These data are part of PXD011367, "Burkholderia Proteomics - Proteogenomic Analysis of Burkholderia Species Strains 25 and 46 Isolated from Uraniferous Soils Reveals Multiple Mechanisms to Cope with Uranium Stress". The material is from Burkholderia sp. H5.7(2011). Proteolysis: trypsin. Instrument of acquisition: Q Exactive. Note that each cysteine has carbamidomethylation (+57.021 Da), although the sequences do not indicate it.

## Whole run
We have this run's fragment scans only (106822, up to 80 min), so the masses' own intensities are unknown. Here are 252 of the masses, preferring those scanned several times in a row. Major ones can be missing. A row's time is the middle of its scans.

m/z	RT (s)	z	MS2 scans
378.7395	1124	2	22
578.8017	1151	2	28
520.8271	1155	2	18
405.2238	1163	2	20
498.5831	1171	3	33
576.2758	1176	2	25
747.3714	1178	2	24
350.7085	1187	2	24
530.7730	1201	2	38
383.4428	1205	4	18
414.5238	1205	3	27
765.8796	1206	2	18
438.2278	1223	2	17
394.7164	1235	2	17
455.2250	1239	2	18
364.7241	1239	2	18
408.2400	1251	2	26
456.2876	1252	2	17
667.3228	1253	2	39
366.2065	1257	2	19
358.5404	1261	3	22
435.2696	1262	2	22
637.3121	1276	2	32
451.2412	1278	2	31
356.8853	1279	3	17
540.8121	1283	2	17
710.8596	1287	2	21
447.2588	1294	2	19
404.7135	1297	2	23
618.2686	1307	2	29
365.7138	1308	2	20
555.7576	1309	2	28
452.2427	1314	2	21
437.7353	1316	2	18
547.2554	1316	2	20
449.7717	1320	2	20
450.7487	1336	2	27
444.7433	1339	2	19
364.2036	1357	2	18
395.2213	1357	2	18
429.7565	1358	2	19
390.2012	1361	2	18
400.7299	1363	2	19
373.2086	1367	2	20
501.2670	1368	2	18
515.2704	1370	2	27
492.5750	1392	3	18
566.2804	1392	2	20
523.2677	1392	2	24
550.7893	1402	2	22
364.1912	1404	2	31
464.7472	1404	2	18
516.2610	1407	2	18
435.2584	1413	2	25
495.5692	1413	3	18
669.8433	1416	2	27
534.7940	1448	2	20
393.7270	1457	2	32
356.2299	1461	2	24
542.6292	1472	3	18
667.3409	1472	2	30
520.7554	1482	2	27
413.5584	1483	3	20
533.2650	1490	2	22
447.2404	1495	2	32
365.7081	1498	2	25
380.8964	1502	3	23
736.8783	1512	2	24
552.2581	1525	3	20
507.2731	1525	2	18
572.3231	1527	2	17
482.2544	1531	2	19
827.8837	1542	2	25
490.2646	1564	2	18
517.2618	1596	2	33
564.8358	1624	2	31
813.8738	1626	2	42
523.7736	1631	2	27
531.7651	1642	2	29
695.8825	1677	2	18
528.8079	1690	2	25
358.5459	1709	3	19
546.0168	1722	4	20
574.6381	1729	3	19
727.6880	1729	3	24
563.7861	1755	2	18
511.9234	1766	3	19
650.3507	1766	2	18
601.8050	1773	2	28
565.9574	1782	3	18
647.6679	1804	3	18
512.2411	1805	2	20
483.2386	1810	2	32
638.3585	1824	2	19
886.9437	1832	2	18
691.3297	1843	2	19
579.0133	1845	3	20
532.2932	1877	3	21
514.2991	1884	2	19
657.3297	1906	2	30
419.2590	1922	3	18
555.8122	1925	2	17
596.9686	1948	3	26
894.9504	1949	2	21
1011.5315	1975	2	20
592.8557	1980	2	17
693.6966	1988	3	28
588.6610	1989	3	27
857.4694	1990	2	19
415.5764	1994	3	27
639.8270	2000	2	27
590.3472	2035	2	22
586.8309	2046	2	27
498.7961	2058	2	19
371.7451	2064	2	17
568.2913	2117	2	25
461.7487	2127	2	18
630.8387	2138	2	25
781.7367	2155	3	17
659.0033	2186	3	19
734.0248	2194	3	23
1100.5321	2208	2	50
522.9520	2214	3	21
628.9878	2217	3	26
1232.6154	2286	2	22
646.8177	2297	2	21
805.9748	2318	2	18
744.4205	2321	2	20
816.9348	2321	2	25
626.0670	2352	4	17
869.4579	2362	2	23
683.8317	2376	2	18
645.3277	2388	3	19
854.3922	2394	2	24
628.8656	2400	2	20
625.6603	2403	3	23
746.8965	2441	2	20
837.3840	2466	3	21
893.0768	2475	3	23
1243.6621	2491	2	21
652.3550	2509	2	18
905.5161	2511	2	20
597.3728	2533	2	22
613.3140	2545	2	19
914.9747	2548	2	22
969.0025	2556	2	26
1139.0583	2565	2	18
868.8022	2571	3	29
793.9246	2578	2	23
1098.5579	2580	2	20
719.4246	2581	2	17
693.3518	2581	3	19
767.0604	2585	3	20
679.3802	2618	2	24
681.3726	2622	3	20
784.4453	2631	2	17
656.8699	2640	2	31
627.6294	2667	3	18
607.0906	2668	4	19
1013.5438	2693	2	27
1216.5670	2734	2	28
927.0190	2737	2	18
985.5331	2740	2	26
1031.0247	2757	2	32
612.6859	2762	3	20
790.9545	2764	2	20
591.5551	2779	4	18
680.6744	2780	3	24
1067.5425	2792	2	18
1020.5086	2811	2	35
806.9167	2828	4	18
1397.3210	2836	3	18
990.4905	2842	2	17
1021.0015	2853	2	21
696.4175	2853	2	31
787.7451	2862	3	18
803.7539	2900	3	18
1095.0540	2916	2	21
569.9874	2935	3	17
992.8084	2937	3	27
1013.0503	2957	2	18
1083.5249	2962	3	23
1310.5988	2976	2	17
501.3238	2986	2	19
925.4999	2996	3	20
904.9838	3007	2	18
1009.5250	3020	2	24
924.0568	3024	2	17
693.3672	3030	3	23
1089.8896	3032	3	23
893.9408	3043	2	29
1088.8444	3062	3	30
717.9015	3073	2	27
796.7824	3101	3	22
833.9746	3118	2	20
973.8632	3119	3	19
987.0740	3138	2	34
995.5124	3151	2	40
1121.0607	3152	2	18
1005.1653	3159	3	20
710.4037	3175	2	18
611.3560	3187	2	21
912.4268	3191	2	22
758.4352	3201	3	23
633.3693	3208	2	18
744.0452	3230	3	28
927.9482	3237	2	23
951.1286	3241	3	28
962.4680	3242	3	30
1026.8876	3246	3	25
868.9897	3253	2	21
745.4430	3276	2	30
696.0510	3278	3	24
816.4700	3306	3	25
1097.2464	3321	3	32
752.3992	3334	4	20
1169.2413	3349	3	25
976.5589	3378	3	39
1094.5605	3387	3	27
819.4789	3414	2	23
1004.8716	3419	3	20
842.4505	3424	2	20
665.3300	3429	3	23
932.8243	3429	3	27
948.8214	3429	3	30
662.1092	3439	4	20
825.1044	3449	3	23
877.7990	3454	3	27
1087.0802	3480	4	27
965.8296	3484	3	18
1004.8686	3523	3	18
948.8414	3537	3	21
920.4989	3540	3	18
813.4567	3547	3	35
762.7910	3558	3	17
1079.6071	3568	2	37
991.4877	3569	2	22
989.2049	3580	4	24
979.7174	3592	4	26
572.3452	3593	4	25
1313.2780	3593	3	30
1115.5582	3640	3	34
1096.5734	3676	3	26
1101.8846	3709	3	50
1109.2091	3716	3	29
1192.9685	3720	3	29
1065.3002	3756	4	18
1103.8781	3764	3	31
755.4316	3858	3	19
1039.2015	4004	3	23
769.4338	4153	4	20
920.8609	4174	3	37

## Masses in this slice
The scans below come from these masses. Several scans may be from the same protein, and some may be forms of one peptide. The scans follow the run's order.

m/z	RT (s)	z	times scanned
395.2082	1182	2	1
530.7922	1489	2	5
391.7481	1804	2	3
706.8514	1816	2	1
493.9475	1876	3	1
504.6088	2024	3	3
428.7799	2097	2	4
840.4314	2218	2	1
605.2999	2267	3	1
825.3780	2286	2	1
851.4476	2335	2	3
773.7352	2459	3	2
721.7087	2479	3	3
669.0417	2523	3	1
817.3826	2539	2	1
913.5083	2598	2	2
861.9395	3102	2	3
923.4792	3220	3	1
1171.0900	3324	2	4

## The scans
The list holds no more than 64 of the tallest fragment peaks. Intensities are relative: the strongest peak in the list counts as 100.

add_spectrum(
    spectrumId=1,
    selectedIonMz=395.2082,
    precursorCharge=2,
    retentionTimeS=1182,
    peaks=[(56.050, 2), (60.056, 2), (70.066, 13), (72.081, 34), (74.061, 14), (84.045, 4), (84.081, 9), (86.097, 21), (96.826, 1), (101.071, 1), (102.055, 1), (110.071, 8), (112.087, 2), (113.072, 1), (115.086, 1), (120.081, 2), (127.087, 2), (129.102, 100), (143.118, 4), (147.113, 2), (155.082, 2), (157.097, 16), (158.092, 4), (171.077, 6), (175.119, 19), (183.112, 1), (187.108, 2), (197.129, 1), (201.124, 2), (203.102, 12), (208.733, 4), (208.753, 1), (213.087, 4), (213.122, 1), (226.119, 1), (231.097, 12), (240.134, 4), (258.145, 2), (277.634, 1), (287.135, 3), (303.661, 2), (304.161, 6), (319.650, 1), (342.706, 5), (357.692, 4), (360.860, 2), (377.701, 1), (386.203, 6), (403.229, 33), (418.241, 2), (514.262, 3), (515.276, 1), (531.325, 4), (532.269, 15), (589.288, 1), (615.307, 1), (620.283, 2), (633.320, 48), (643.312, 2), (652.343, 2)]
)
Possible sequences:
#1 GVTEVER	confident, 98%
Protein: Outer membrane protein assembly factor BamB (bamB, A0ABD4DUI4, Burkholderia ubonensis)
Peak assignments: 72.081: imm V | 74.061: imm T | 84.045: imm E-H2O | 102.055: imm E | 112.087: imm R-NH3 | 129.102: a2 | 157.097: b2 | 158.092: y1-NH3 | 175.119: y1 | 183.112: int(VT-H2O) | 201.124: int(VT) | 203.102: int(TE-CO) | 213.087: int(TE-H2O) | 231.097: int(TE) | 240.134: b3-H2O | 258.145: b3 | 287.135: y2-NH3 | 304.161: y2 | 357.692: y6-H2O 2+ | 386.203: parent-H2O 2+ | 403.229: y3 | 514.262: y4-H2O | 532.269: y4 | 633.320: y5

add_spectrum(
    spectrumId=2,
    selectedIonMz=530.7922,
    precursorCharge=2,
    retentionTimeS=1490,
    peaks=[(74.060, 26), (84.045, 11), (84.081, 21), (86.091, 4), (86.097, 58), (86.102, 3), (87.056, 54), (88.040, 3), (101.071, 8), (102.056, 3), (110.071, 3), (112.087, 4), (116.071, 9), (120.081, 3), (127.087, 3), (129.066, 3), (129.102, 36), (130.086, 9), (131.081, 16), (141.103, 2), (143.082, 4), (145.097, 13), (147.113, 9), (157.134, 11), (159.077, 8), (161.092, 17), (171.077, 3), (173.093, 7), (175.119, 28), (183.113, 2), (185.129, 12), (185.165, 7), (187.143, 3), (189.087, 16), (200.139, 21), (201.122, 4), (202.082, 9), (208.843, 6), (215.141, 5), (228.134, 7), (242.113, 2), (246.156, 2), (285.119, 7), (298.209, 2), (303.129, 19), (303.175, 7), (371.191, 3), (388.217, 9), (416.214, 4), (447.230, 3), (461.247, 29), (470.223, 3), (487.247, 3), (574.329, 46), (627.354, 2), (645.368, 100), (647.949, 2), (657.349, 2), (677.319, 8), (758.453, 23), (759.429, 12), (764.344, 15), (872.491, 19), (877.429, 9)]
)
Possible sequences:
#1 TSNIALSQAR	confident, 99%
Protein: Cell envelope biogenesis protein OmpA (VL15_33105, A0A0J5WJM8, Burkholderia cepacia)
Peak assignments: 74.060: a1 | 84.045: imm Q-NH3 | 86.097: imm L/I | 87.056: imm N | 101.071: imm Q | 112.087: imm R-NH3 | 157.134: int(IA-CO) | 161.092: a2 | 171.077: b2-H2O | 175.119: y1 | 183.113: int(LS-H2O) | 185.129: int(IA) | 189.087: b2 | 200.139: int(NI-CO) | 201.122: int(LS) | 202.082: int(SN) | 228.134: int(NI) | 246.156: y2 | 285.119: b3-H2O | 303.129: b3 | 388.217: a4 | 416.214: b4 | 461.247: y4 | 470.223: b5-NH3 | 487.247: b5 | 574.329: y5 | 627.354: y6-H2O | 645.368: y6 | 758.453: y7 | 872.491: y8

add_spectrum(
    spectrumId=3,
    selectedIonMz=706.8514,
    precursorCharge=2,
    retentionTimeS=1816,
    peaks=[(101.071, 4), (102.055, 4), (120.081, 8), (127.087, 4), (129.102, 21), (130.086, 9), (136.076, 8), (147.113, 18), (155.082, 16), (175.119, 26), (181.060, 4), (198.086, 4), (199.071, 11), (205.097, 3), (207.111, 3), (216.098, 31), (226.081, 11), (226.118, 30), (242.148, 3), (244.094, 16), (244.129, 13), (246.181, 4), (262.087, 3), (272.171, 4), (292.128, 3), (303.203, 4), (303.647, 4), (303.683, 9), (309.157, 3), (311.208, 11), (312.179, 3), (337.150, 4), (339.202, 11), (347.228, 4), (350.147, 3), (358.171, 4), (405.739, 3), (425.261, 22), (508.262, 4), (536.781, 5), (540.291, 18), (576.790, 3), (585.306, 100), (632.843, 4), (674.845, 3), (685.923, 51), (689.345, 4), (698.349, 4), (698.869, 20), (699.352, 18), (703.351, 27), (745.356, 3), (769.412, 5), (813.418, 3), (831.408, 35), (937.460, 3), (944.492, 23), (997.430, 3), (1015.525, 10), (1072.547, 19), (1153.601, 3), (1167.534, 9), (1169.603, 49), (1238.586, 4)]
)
Possible sequences:
#1 NEPGALQYDLHR	confident, 99%
Protein: Antibiotic biosynthesis monooxygenase (DF015_11795, A0AB74DB13, Burkholderia ubonensis)
Peak assignments: 101.071: imm Q | 102.055: imm E | 127.087: int(PG-CO) | 136.076: imm Y | 155.082: int(PG) | 175.119: y1 | 216.098: a2 | 226.081: b2-H2O | 226.118: int(PGA) | 242.148: int(LQ) | 244.094: b2 | 292.128: int(QY) | 312.179: y2 | 339.202: int(PGAL) | 425.261: y3 | 508.262: y8 2+ | 536.781: y9 2+ | 540.291: y4 | 576.790: y10-NH3 2+ | 585.306: y10 2+ | 698.349: parent-NH3 2+ | 703.351: y5 | 831.408: y6 | 944.492: y7 | 1015.525: y8 | 1072.547: y9 | 1169.603: y10 | 1238.586: b11

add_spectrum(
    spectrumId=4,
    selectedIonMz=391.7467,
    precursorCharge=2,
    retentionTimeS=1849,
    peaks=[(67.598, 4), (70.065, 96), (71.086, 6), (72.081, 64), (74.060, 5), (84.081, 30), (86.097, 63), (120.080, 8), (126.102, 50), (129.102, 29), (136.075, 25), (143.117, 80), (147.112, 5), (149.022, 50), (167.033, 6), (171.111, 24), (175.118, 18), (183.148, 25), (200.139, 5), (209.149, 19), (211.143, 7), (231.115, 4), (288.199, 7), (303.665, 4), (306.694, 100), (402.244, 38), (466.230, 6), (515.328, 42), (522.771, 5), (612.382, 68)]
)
Possible sequences:
#1 AVPLNLR	probable, 90%
Protein: Outer membrane protein assembly factor BamB (bamB, A0ABD4DUI4, Burkholderia ubonensis)
Peak assignments: 70.065: imm P | 72.081: imm V | 86.097: imm L/I | 143.117: a2 | 171.111: b2 | 175.118: y1 | 183.148: int(PL-CO) | 211.143: int(PL) | 288.199: y2 | 306.694: y5 2+ | 402.244: y3 | 515.328: y4 | 612.382: y5

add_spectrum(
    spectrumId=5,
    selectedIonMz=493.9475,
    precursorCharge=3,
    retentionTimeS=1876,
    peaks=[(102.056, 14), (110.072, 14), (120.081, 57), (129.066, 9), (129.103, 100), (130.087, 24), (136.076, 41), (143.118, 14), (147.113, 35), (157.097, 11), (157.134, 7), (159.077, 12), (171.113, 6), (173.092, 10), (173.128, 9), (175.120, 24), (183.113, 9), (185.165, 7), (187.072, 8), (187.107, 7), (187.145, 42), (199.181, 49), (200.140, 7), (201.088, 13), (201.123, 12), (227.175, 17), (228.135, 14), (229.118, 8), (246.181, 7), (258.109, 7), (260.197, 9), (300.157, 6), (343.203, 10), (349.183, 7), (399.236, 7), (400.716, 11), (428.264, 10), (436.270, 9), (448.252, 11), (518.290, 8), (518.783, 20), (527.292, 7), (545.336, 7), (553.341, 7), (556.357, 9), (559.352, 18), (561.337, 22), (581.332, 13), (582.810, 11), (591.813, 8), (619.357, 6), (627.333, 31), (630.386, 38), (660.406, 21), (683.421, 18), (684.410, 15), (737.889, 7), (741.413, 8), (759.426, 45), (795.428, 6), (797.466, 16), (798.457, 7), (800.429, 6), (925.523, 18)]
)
Possible sequences:
#1 LLAEQGAHVIVSSR	confident, 99%
Protein: Short-chain dehydrogenase (C5615_20500, A0A2S8INL0, Burkholderia cepacia)
Peak assignments: 102.056: imm E | 110.072: imm H | 175.120: y1 | 199.181: a2 | 227.175: b2 | 349.183: y3 | 399.236: y7 2+ | 448.252: y4 | 518.290: y10-H2O 2+ | 518.783: y10-NH3 2+ | 527.292: y10 2+ | 561.337: y5 | 582.810: y11-H2O 2+ | 591.813: y11 2+ | 627.333: y12 2+ | 660.406: y6 | 797.466: y7 | 925.523: y9

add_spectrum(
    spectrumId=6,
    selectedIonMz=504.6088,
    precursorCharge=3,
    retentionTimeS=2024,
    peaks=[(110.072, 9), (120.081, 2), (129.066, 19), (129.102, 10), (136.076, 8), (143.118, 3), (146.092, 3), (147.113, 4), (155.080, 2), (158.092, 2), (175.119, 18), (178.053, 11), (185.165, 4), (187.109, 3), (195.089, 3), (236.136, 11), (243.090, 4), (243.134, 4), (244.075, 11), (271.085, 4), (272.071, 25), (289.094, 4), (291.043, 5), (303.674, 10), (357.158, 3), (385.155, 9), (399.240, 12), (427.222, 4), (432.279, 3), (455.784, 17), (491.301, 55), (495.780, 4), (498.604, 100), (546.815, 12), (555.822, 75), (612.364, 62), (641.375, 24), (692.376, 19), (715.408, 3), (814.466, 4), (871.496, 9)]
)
Possible sequences:
#1 QCLEAIRPAGGLAR	confident, 99%
Protein: a variant or close relative of diguanylate cyclase (WJ68_00785, A0ABD4E8H6, Burkholderia ubonensis)
Peak assignments: 129.066: int(AG) | 158.092: y1-NH3 | 175.119: y1 | 243.134: int(LE) | 271.085: b2-H2O | 272.071: b2-NH3 | 289.094: b2 | 385.155: b3-NH3 | 399.240: y8 2+ | 427.222: b7-H2O 2+ | 455.784: y9 2+ | 491.301: y10 2+ | 498.604: parent-H2O 3+ | 546.815: y11-H2O 2+ | 555.822: y11 2+ | 612.364: y12 2+ | 641.375: y7 | 692.376: y13 2+

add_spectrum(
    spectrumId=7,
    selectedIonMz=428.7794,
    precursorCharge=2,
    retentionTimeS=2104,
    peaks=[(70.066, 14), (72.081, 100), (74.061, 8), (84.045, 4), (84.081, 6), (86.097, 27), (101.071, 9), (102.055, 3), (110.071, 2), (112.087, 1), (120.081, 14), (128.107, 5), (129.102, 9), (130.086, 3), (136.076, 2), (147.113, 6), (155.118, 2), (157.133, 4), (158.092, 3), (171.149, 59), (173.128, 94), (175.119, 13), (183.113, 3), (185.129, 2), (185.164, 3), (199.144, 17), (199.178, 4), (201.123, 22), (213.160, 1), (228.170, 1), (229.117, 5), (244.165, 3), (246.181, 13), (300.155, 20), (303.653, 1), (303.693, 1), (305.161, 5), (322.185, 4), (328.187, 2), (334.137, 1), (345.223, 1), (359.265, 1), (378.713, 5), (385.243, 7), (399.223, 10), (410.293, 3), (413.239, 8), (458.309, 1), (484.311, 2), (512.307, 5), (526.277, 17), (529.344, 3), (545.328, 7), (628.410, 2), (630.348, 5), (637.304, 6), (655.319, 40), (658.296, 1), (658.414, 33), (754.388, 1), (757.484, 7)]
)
Possible sequences:
#1 VVLDALVK	probable, 90%
Protein: AMP-dependent synthetase (DPR02_09185, A0AAQ0FGG9, Burkholderia cepacia)
Peak assignments: 72.081: imm V | 84.081: imm K-NH3 | 86.097: imm L/I | 129.102: y1-H2O | 130.086: y1-NH3 | 147.113: y1 | 157.133: int(AL-CO) | 171.149: a2 | 185.129: int(AL) | 185.164: int(VL-CO) | 199.144: b2 | 201.123: int(LD-CO) | 213.160: int(VL) | 228.170: y2-H2O | 229.117: int(LD) | 246.181: y2 | 300.155: int(LDA) | 328.187: int(VLD) | 359.265: y3 | 399.223: int(VLDA) | 413.239: int(LDAL) | 545.328: y5 | 658.414: y6 | 757.484: y7

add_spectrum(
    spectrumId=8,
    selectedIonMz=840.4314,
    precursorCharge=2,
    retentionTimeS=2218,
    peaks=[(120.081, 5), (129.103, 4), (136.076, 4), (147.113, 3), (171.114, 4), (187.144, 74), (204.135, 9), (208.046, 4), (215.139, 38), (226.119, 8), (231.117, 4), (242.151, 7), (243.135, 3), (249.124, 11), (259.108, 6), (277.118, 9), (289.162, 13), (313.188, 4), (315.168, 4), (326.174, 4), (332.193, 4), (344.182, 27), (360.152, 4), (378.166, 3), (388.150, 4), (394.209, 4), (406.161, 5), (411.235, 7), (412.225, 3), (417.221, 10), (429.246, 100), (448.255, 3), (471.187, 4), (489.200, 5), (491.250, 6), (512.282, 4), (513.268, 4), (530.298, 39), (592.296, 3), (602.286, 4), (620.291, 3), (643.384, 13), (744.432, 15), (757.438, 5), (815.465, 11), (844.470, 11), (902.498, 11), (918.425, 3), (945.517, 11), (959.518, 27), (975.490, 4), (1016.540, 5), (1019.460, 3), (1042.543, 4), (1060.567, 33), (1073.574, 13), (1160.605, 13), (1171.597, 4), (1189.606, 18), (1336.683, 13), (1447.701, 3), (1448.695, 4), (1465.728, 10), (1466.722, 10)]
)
Possible sequences:
#1 TIEFETGSATLTPQGK	confident, 99%
Protein: Cell envelope biogenesis protein OmpA (VL15_33105, A0A0J5WJM8, Burkholderia cepacia)
Peak assignments: 120.081: imm F | 129.103: y1-H2O | 147.113: y1 | 187.144: a2 | 204.135: y2 | 215.139: b2 | 226.119: int(PQ) | 243.135: int(IE) | 249.124: int(EF-CO) | 259.108: int(EF-H2O) | 277.118: int(EF) | 315.168: y3-NH3 | 326.174: b3-H2O | 332.193: y3 | 344.182: b3 | 378.166: int(FET) | 388.150: int(EFE-H2O) | 406.161: int(EFE) | 411.235: y4-H2O | 412.225: y4-NH3 | 429.246: y4 | 491.250: b4 | 512.282: y5-H2O | 513.268: y5-NH3 | 530.298: y5 | 592.296: a5 | 602.286: b5-H2O | 620.291: b5 | 643.384: y6 | 744.432: y7 | 815.465: y8 | 902.498: y9 | 918.425: b9-H2O | 959.518: y10 | 1019.460: b10-H2O | 1042.543: y11-H2O | 1060.567: y11 | 1171.597: y12-H2O | 1189.606: y12 | 1336.683: y13 | 1447.701: y14-H2O | 1448.695: y14-NH3 | 1465.728: y14 | 1466.722: y14 13C

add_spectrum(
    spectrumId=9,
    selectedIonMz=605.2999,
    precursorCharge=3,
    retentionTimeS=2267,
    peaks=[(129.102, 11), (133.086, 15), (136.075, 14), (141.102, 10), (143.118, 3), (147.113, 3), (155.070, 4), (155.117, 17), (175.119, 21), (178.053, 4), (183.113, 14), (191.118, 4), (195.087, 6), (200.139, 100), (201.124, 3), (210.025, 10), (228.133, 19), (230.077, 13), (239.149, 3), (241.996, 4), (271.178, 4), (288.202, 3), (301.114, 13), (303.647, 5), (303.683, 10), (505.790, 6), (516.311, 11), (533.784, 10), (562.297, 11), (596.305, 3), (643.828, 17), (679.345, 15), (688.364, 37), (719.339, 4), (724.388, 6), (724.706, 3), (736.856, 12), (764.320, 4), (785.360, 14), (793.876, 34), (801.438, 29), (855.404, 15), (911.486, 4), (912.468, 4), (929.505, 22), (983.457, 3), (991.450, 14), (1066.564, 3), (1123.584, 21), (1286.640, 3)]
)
Possible sequences:
#1 NINDAYGHQIGDEVLR	confident, 99%
Protein: diguanylate cyclase (WJ68_00785, A0ABD4E8H6, Burkholderia ubonensis)
Peak assignments: 136.075: imm Y | 175.119: y1 | 195.087: int(GH) | 200.139: a2 | 228.133: b2 | 230.077: int(ND) | 271.178: y2-NH3 | 288.202: y2 | 301.114: int(NDA) | 516.311: y4 | 533.784: y9 2+ | 562.297: y10 2+ | 643.828: y11 2+ | 679.345: y12 2+ | 688.364: y6 | 736.856: y13 2+ | 785.360: y14-NH3 2+ | 793.876: y14 2+ | 801.438: y7 | 911.486: y8-H2O | 912.468: y8-NH3 | 929.505: y8 | 1066.564: y9 | 1123.584: y10 | 1286.640: y11

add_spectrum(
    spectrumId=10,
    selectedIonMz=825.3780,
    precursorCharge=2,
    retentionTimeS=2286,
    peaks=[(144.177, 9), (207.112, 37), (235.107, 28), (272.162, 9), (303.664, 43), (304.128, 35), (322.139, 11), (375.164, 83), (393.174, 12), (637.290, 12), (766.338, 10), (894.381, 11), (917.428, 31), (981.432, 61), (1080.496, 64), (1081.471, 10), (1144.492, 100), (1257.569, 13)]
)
Possible sequences:
#1 SFSAIYSQEDLM[Oxidation]SR	confident, 99%
Protein: diguanylate cyclase (WJ68_00785, A0ABD4E8H6, Burkholderia ubonensis)
Peak assignments: 207.112: a2 | 235.107: b2 | 272.162: int(SAI) | 304.128: b3-H2O | 322.139: b3 | 375.164: b4-H2O | 393.174: b4 | 637.290: y5 | 766.338: y6 | 894.381: y7 | 917.428: y8-CH4SO | 981.432: y8 | 1080.496: y9-CH4SO | 1144.492: y9 | 1257.569: y10

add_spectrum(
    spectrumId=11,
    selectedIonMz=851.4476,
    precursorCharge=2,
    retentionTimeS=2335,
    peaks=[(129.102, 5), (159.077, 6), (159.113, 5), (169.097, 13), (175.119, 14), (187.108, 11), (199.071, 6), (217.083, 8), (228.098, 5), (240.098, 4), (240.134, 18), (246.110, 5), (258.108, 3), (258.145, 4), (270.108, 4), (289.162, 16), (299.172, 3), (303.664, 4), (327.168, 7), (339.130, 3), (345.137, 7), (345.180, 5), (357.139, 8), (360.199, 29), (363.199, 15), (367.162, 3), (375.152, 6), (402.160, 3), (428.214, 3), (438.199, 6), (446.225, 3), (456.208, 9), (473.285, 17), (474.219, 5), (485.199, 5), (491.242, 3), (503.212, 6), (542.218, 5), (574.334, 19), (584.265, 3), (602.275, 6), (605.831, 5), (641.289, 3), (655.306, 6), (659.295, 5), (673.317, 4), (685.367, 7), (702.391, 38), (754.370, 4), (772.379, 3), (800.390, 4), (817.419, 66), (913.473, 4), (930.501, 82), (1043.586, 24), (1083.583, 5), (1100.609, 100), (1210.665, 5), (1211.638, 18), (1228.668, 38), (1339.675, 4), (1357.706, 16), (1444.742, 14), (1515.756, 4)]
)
Possible sequences:
#1 VSASEQGLLDQTLANR	confident, 99%
Protein: a variant or close relative of Cell envelope biogenesis protein OmpA (VL15_33105, A0A0J5WJM8, Burkholderia cepacia)
Peak assignments: 159.077: int(SA) | 159.113: a2 | 169.097: b2-H2O | 175.119: y1 | 187.108: b2 | 199.071: int(SE-H2O) | 217.083: int(SE) | 228.098: int(SAS-H2O) | 240.098: int(EQ-H2O) | 240.134: b3-H2O | 246.110: int(SAS) | 258.108: int(EQ) | 258.145: b3 | 289.162: y2 | 299.172: int(QGL) | 327.168: b4-H2O | 345.180: b4 | 360.199: y3 | 375.152: int(SASE) | 402.160: int(SEQG) | 428.214: int(EQGL) | 446.225: a5 | 456.208: b5-H2O | 473.285: y4 | 474.219: b5 | 574.334: y5 | 584.265: b6-H2O | 602.275: b6 | 605.831: y11-H2O 2+ | 641.289: b7-H2O | 659.295: b7 | 685.367: y6-NH3 | 702.391: y6 | 754.370: b8-H2O | 772.379: b8 | 800.390: y7-NH3 | 817.419: y7 | 913.473: y8-NH3 | 930.501: y8 | 1043.586: y9 | 1083.583: y10-NH3 | 1100.609: y10 | 1210.665: y11-H2O | 1211.638: y11-NH3 | 1228.668: y11 | 1357.706: y12 | 1444.742: y13

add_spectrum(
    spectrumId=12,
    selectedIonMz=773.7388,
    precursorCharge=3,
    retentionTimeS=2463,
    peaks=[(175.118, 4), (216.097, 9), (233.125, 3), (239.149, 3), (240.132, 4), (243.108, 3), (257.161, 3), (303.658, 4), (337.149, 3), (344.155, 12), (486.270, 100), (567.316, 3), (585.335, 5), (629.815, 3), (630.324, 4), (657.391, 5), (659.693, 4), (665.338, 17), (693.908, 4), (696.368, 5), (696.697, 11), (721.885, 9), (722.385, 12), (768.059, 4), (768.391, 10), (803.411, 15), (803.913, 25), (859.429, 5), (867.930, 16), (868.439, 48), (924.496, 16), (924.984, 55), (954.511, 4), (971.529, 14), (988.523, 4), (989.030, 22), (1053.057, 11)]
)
Possible sequences:
#1 TNQKLEYLAATDPLTGASNRR	probable, 90%
Protein: diguanylate cyclase (WJ68_00785, A0ABD4E8H6, Burkholderia ubonensis)
Peak assignments: 175.118: y1 | 216.097: b2 | 243.108: int(NQ) | 257.161: int(QK) | 344.155: b3 | 486.270: y9 2+ | 567.316: b5-H2O | 585.335: b5 | 629.815: y12 2+ | 665.338: y13 2+ | 696.368: b6-H2O | 721.885: y14 2+ | 722.385: y14 2+ 13C | 768.059: parent-NH3 3+ | 768.391: parent-NH3 3+ 13C | 803.411: y15 2+ | 803.913: y15 2+ 13C | 859.429: b7-H2O | 867.930: y16 2+ | 924.496: y17 2+ | 954.511: y9-NH3 | 971.529: y9 | 988.523: y18 2+

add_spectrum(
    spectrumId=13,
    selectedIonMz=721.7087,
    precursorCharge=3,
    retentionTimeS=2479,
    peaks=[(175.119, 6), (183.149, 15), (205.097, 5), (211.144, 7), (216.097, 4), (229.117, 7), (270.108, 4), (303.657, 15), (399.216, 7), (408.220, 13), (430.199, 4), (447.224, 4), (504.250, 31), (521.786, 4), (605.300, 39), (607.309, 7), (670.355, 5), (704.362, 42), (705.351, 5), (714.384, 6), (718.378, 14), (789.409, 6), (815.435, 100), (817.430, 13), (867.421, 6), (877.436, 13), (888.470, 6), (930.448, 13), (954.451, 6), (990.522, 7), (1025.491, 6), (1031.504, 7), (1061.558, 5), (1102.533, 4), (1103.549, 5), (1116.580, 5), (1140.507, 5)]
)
Relative to scan 12, this peptide measures about 156.09 Da lighter. The peaks in common include scan 12's b2 and y1. Moved by the same mass, divided by the ion's charge: that scan's y9 to 815.435 (y8 here), y9 2+ to 408.220 (y8 2+ here).
Possible sequences:
#1 TNQKLEYLAATDPLTGASNR	confident, 99%
Protein: diguanylate cyclase (WJ68_00785, A0ABD4E8H6, Burkholderia ubonensis)
Peak assignments: 175.119: y1 | 183.149: int(PL-CO) | 211.144: int(PL) | 216.097: b2 | 399.216: y8-H2O 2+ | 408.220: y8 2+ | 430.199: y4-NH3 | 447.224: y4 | 504.250: y5 | 605.300: y6 | 714.384: b6 | 718.378: y7 | 815.435: y8 | 877.436: b7 | 930.448: y9 | 990.522: b8 | 1031.504: y10 | 1061.558: b9 | 1102.533: y11
Probable second peptide in the scan: FGVDASYPPFESK (2+, m/z 722.34): 205.097: b2 | 607.309: y5 | 704.362: y6 | 867.421: y7 | 954.451: y8 | 1025.491: y9

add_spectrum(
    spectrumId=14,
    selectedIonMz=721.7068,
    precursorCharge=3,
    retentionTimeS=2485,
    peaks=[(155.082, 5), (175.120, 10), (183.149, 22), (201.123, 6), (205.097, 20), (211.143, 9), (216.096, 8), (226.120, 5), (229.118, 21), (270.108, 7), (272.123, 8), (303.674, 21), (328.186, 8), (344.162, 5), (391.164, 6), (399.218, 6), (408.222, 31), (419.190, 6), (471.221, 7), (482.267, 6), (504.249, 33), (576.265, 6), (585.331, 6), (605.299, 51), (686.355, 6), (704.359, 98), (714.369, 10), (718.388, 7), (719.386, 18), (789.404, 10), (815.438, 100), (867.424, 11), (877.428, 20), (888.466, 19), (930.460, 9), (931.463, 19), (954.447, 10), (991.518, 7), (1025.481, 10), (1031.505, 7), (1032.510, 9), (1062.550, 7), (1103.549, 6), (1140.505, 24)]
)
Same precursor as scan 13 and at about the same time. The peaks in common include scan 13's y1, y5, y6, y7, y8, y8 2+, y9 and y10.
Possible sequences:
#1 TNQKLEYLAATDPLTGASNR	confident, 99%
Protein: diguanylate cyclase (WJ68_00785, A0ABD4E8H6, Burkholderia ubonensis)
Peak assignments: 175.120: y1 | 183.149: int(PL-CO) | 211.143: int(PL) | 216.096: b2 | 344.162: b3 | 399.218: y8-H2O 2+ | 408.222: y8 2+ | 504.249: y5 | 585.331: b5 | 605.299: y6 | 714.369: b6 | 718.388: y7 | 815.438: y8 | 877.428: b7 | 930.460: y9 | 1031.505: y10 | 1032.510: y10 13C
Probable second peptide in the scan: FGVDASYPPFESK (2+, m/z 722.34): 205.097: b2 | 419.190: b4 | 704.359: y6 | 867.424: y7 | 954.447: y8

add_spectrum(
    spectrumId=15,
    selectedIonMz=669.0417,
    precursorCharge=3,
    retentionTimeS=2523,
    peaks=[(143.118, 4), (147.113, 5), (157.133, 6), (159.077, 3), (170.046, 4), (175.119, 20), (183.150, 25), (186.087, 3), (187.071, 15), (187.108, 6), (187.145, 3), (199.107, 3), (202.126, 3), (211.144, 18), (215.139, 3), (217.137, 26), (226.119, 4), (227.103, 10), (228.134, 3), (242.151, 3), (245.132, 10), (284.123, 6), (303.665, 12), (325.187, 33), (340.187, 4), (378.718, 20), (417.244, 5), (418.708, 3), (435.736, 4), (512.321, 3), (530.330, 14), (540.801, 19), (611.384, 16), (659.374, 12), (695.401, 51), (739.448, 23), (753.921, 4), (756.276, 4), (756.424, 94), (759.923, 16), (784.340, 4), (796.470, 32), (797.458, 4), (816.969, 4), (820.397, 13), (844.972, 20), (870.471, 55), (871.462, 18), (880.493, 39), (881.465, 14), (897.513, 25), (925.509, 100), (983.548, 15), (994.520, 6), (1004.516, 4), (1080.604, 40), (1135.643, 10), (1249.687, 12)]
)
Possible sequences:
#1 LREIVGAGEPLNPEIIER	confident, 99%
Protein: AMP-dependent synthetase (DPR02_09185, A0AAQ0FGG9, Burkholderia cepacia)
Peak assignments: 159.077: int(GE-CO) | 175.119: y1 | 183.150: int(PL-CO) | 186.087: int(GAG) | 187.071: int(GE) | 199.107: int(EP-CO) | 211.144: int(PL) | 227.103: int(EP) | 228.134: int(LN) | 284.123: int(GEP) | 325.187: int(PLN) | 340.187: int(EPL) | 378.718: y6 2+ | 417.244: y3 | 435.736: y7 2+ | 512.321: b4 | 530.330: y4 | 540.801: y9 2+ | 611.384: b5 | 659.374: y5 | 739.448: b7 | 756.424: y6 | 796.470: b8 | 870.471: y7 | 897.513: a9 | 925.509: b9 | 983.548: y8 | 1080.604: y9 | 1135.643: b11 | 1249.687: b12

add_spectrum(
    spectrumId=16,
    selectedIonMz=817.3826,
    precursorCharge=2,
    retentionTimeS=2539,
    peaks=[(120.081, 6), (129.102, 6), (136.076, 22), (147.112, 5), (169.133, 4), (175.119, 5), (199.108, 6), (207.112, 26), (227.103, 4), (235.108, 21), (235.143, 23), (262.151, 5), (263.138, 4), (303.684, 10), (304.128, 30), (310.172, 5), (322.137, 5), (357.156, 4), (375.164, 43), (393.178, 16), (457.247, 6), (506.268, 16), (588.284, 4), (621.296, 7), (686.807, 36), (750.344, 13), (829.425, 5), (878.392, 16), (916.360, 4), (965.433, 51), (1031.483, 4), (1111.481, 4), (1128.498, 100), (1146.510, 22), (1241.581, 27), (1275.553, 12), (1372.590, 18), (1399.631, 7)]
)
Against scan 10, this peptide measures about 15.99 Da lighter. Shared peaks include scan 10's b2, b3 and b4. Moved by the same mass: scan 10's y5 to 621.296, y6 to 750.344, y7 to 878.392, y8 to 965.433.
Possible sequences:
#1 SFSAIYSQEDLMSR	confident, 99%
Protein: diguanylate cyclase (WJ68_00785, A0ABD4E8H6, Burkholderia ubonensis)
Peak assignments: 120.081: imm F | 136.076: imm Y | 175.119: y1 | 207.112: a2 | 235.108: b2 | 262.151: y2 | 304.128: b3-H2O | 322.137: b3 | 375.164: b4-H2O | 393.178: b4 | 506.268: b5 | 621.296: y5 | 750.344: y6 | 878.392: y7 | 965.433: y8 | 1111.481: y9-NH3 | 1128.498: b10 | 1241.581: b11 | 1372.590: b12 | 1399.631: y12

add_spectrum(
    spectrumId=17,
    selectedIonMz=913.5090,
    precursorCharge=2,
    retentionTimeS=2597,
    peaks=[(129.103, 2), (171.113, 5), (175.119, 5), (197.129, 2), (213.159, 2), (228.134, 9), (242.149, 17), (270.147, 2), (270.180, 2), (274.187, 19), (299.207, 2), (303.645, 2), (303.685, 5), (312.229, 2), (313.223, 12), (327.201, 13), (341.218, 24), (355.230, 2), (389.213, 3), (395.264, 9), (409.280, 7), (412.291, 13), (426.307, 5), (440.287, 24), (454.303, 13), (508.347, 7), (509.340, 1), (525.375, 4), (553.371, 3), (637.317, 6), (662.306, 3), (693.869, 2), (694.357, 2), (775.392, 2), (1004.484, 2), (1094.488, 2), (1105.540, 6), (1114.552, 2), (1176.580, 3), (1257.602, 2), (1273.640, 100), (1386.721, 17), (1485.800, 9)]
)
Possible sequences:
#1 LGAVVLPATTQLSADDVR	confident, 99%
Protein: a variant or close relative of AMP-dependent synthetase (DPR02_09185, A0AAQ0FGG9, Burkholderia cepacia)
Peak assignments: 171.113: b2 | 175.119: y1 | 213.159: int(VL) | 228.134: int(GAV) | 242.149: b3 | 270.180: int(AVV) | 274.187: y2 | 312.229: int(VVL) | 313.223: a4 | 327.201: int(GAVV) | 341.218: b4 | 389.213: y3 | 409.280: int(VVLP) | 412.291: a5 | 440.287: b5 | 525.375: a6 | 553.371: b6 | 637.317: y12 2+ | 662.306: y6 | 693.869: y13 2+ | 775.392: y7 | 1004.484: y9 | 1105.540: y10 | 1176.580: y11 | 1273.640: y12 | 1386.721: y13 | 1485.800: y14

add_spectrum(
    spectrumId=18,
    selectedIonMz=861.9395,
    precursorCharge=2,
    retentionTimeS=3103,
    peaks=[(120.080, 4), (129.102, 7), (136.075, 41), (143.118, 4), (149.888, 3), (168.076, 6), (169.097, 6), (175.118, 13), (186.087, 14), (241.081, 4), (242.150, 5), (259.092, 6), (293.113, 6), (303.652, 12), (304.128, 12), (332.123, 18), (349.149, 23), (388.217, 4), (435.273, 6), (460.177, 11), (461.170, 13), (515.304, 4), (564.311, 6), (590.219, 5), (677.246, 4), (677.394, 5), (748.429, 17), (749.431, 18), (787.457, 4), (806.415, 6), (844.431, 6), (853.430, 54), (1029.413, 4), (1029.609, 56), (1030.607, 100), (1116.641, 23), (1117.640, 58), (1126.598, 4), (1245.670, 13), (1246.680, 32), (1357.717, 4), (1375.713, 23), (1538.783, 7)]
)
Possible sequences:
#1 QGYEESPALALEIFR	confident, 99%
Protein: AMP-dependent synthetase (DPR02_09185, A0AAQ0FGG9, Burkholderia cepacia)
Peak assignments: 120.080: imm F | 136.075: imm Y | 168.076: b2-H2O | 169.097: int(PA) | 175.118: y1 | 186.087: b2 | 241.081: int(EE-H2O) | 259.092: int(EE) | 293.113: int(YE) | 332.123: b3-NH3 | 349.149: b3 | 435.273: y3 | 460.177: b4-H2O | 461.170: b4-NH3 | 515.304: y9 2+ | 564.311: y4 | 677.246: b6-NH3 | 677.394: y5 | 748.429: y6 | 853.430: parent-NH3 2+ | 1029.609: y9 | 1116.641: y10 | 1245.670: y11

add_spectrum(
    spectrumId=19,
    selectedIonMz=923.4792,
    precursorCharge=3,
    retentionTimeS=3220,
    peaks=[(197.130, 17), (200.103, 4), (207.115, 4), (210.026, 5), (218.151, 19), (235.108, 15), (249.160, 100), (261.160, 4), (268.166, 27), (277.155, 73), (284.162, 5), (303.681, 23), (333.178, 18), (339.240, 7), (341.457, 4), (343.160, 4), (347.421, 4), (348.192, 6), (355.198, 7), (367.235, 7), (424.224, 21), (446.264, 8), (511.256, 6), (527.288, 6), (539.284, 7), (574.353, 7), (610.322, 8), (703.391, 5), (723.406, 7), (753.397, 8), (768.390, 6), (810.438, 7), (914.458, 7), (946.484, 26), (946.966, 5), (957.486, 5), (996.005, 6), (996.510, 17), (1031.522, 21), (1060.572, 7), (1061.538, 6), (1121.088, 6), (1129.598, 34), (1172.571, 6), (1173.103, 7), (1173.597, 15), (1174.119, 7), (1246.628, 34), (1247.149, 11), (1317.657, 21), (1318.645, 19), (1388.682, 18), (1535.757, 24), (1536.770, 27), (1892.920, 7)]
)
Possible sequences: not identified

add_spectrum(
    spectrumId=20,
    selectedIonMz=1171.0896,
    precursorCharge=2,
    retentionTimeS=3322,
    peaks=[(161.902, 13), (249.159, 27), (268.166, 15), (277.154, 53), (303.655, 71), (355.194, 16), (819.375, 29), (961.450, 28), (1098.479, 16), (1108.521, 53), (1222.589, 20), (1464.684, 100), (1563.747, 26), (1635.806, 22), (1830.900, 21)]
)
Possible sequences: no reliable match

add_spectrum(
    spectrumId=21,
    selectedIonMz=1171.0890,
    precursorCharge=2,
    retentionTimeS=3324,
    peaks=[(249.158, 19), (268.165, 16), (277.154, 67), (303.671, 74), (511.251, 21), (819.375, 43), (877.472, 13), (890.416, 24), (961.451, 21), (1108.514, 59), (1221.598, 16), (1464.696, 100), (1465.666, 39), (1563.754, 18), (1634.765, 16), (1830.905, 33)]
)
Possible sequences: unknown

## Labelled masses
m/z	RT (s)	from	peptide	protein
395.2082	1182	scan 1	GVTEVER	bamB
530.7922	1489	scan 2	TSNIALSQAR	Cell envelope biogenesis protein OmpA (A0A0J5WJM8)
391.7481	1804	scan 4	AVPLNLR	bamB
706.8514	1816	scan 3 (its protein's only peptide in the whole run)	NEPGALQYDLHR	Antibiotic biosynthesis monooxygenase (A0AB74DB13) (rests on one peptide)
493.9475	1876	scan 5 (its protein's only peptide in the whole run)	LLAEQGAHVIVSSR	Short-chain dehydrogenase (A0A2S8INL0) (rests on one peptide)
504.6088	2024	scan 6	QCLEAIRPAGGLAR	a variant or close relative of diguanylate cyclase (A0ABD4E8H6)
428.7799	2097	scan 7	VVLDALVK	AMP-dependent synthetase (A0AAQ0FGG9)
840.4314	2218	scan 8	TIEFETGSATLTPQGK	Cell envelope biogenesis protein OmpA (A0A0J5WJM8)
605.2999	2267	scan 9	NINDAYGHQIGDEVLR	diguanylate cyclase (A0ABD4E8H6)
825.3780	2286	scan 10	SFSAIYSQEDLM[Oxidation]SR	diguanylate cyclase (A0ABD4E8H6)
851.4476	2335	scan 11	VSASEQGLLDQTLANR	a variant or close relative of Cell envelope biogenesis protein OmpA (A0A0J5WJM8)
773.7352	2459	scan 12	TNQKLEYLAATDPLTGASNRR	diguanylate cyclase (A0ABD4E8H6)
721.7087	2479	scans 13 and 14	TNQKLEYLAATDPLTGASNR	diguanylate cyclase (A0ABD4E8H6)
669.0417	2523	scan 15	LREIVGAGEPLNPEIIER	AMP-dependent synthetase (A0AAQ0FGG9)
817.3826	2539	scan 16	SFSAIYSQEDLMSR	diguanylate cyclase (A0ABD4E8H6)
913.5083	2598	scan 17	LGAVVLPATTQLSADDVR	a variant or close relative of AMP-dependent synthetase (A0AAQ0FGG9)
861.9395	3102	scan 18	QGYEESPALALEIFR	AMP-dependent synthetase (A0AAQ0FGG9)
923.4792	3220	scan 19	unlabelled	-
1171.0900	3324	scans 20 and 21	unlabelled	-

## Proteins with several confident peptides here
- Scans 1 and 4: 2 peptides of Outer membrane protein assembly factor BamB (bamB, A0ABD4DUI4, Burkholderia ubonensis). These scans cover residues 176-182 and 225-231 of its 381 residues.
- Scans 2, 8 and 11: 3 peptides of Cell envelope biogenesis protein OmpA (VL15_33105, A0A0J5WJM8, Burkholderia cepacia) or of its close relatives.
- Scans 6, 9, 10, 12, 13, 14 and 16: 5 peptides of diguanylate cyclase (WJ68_00785, A0ABD4E8H6, Burkholderia ubonensis) or of its close relatives.
- Scans 7, 15, 17 and 18: 4 peptides of AMP-dependent synthetase (DPR02_09185, A0AAQ0FGG9, Burkholderia cepacia) or of its close relatives.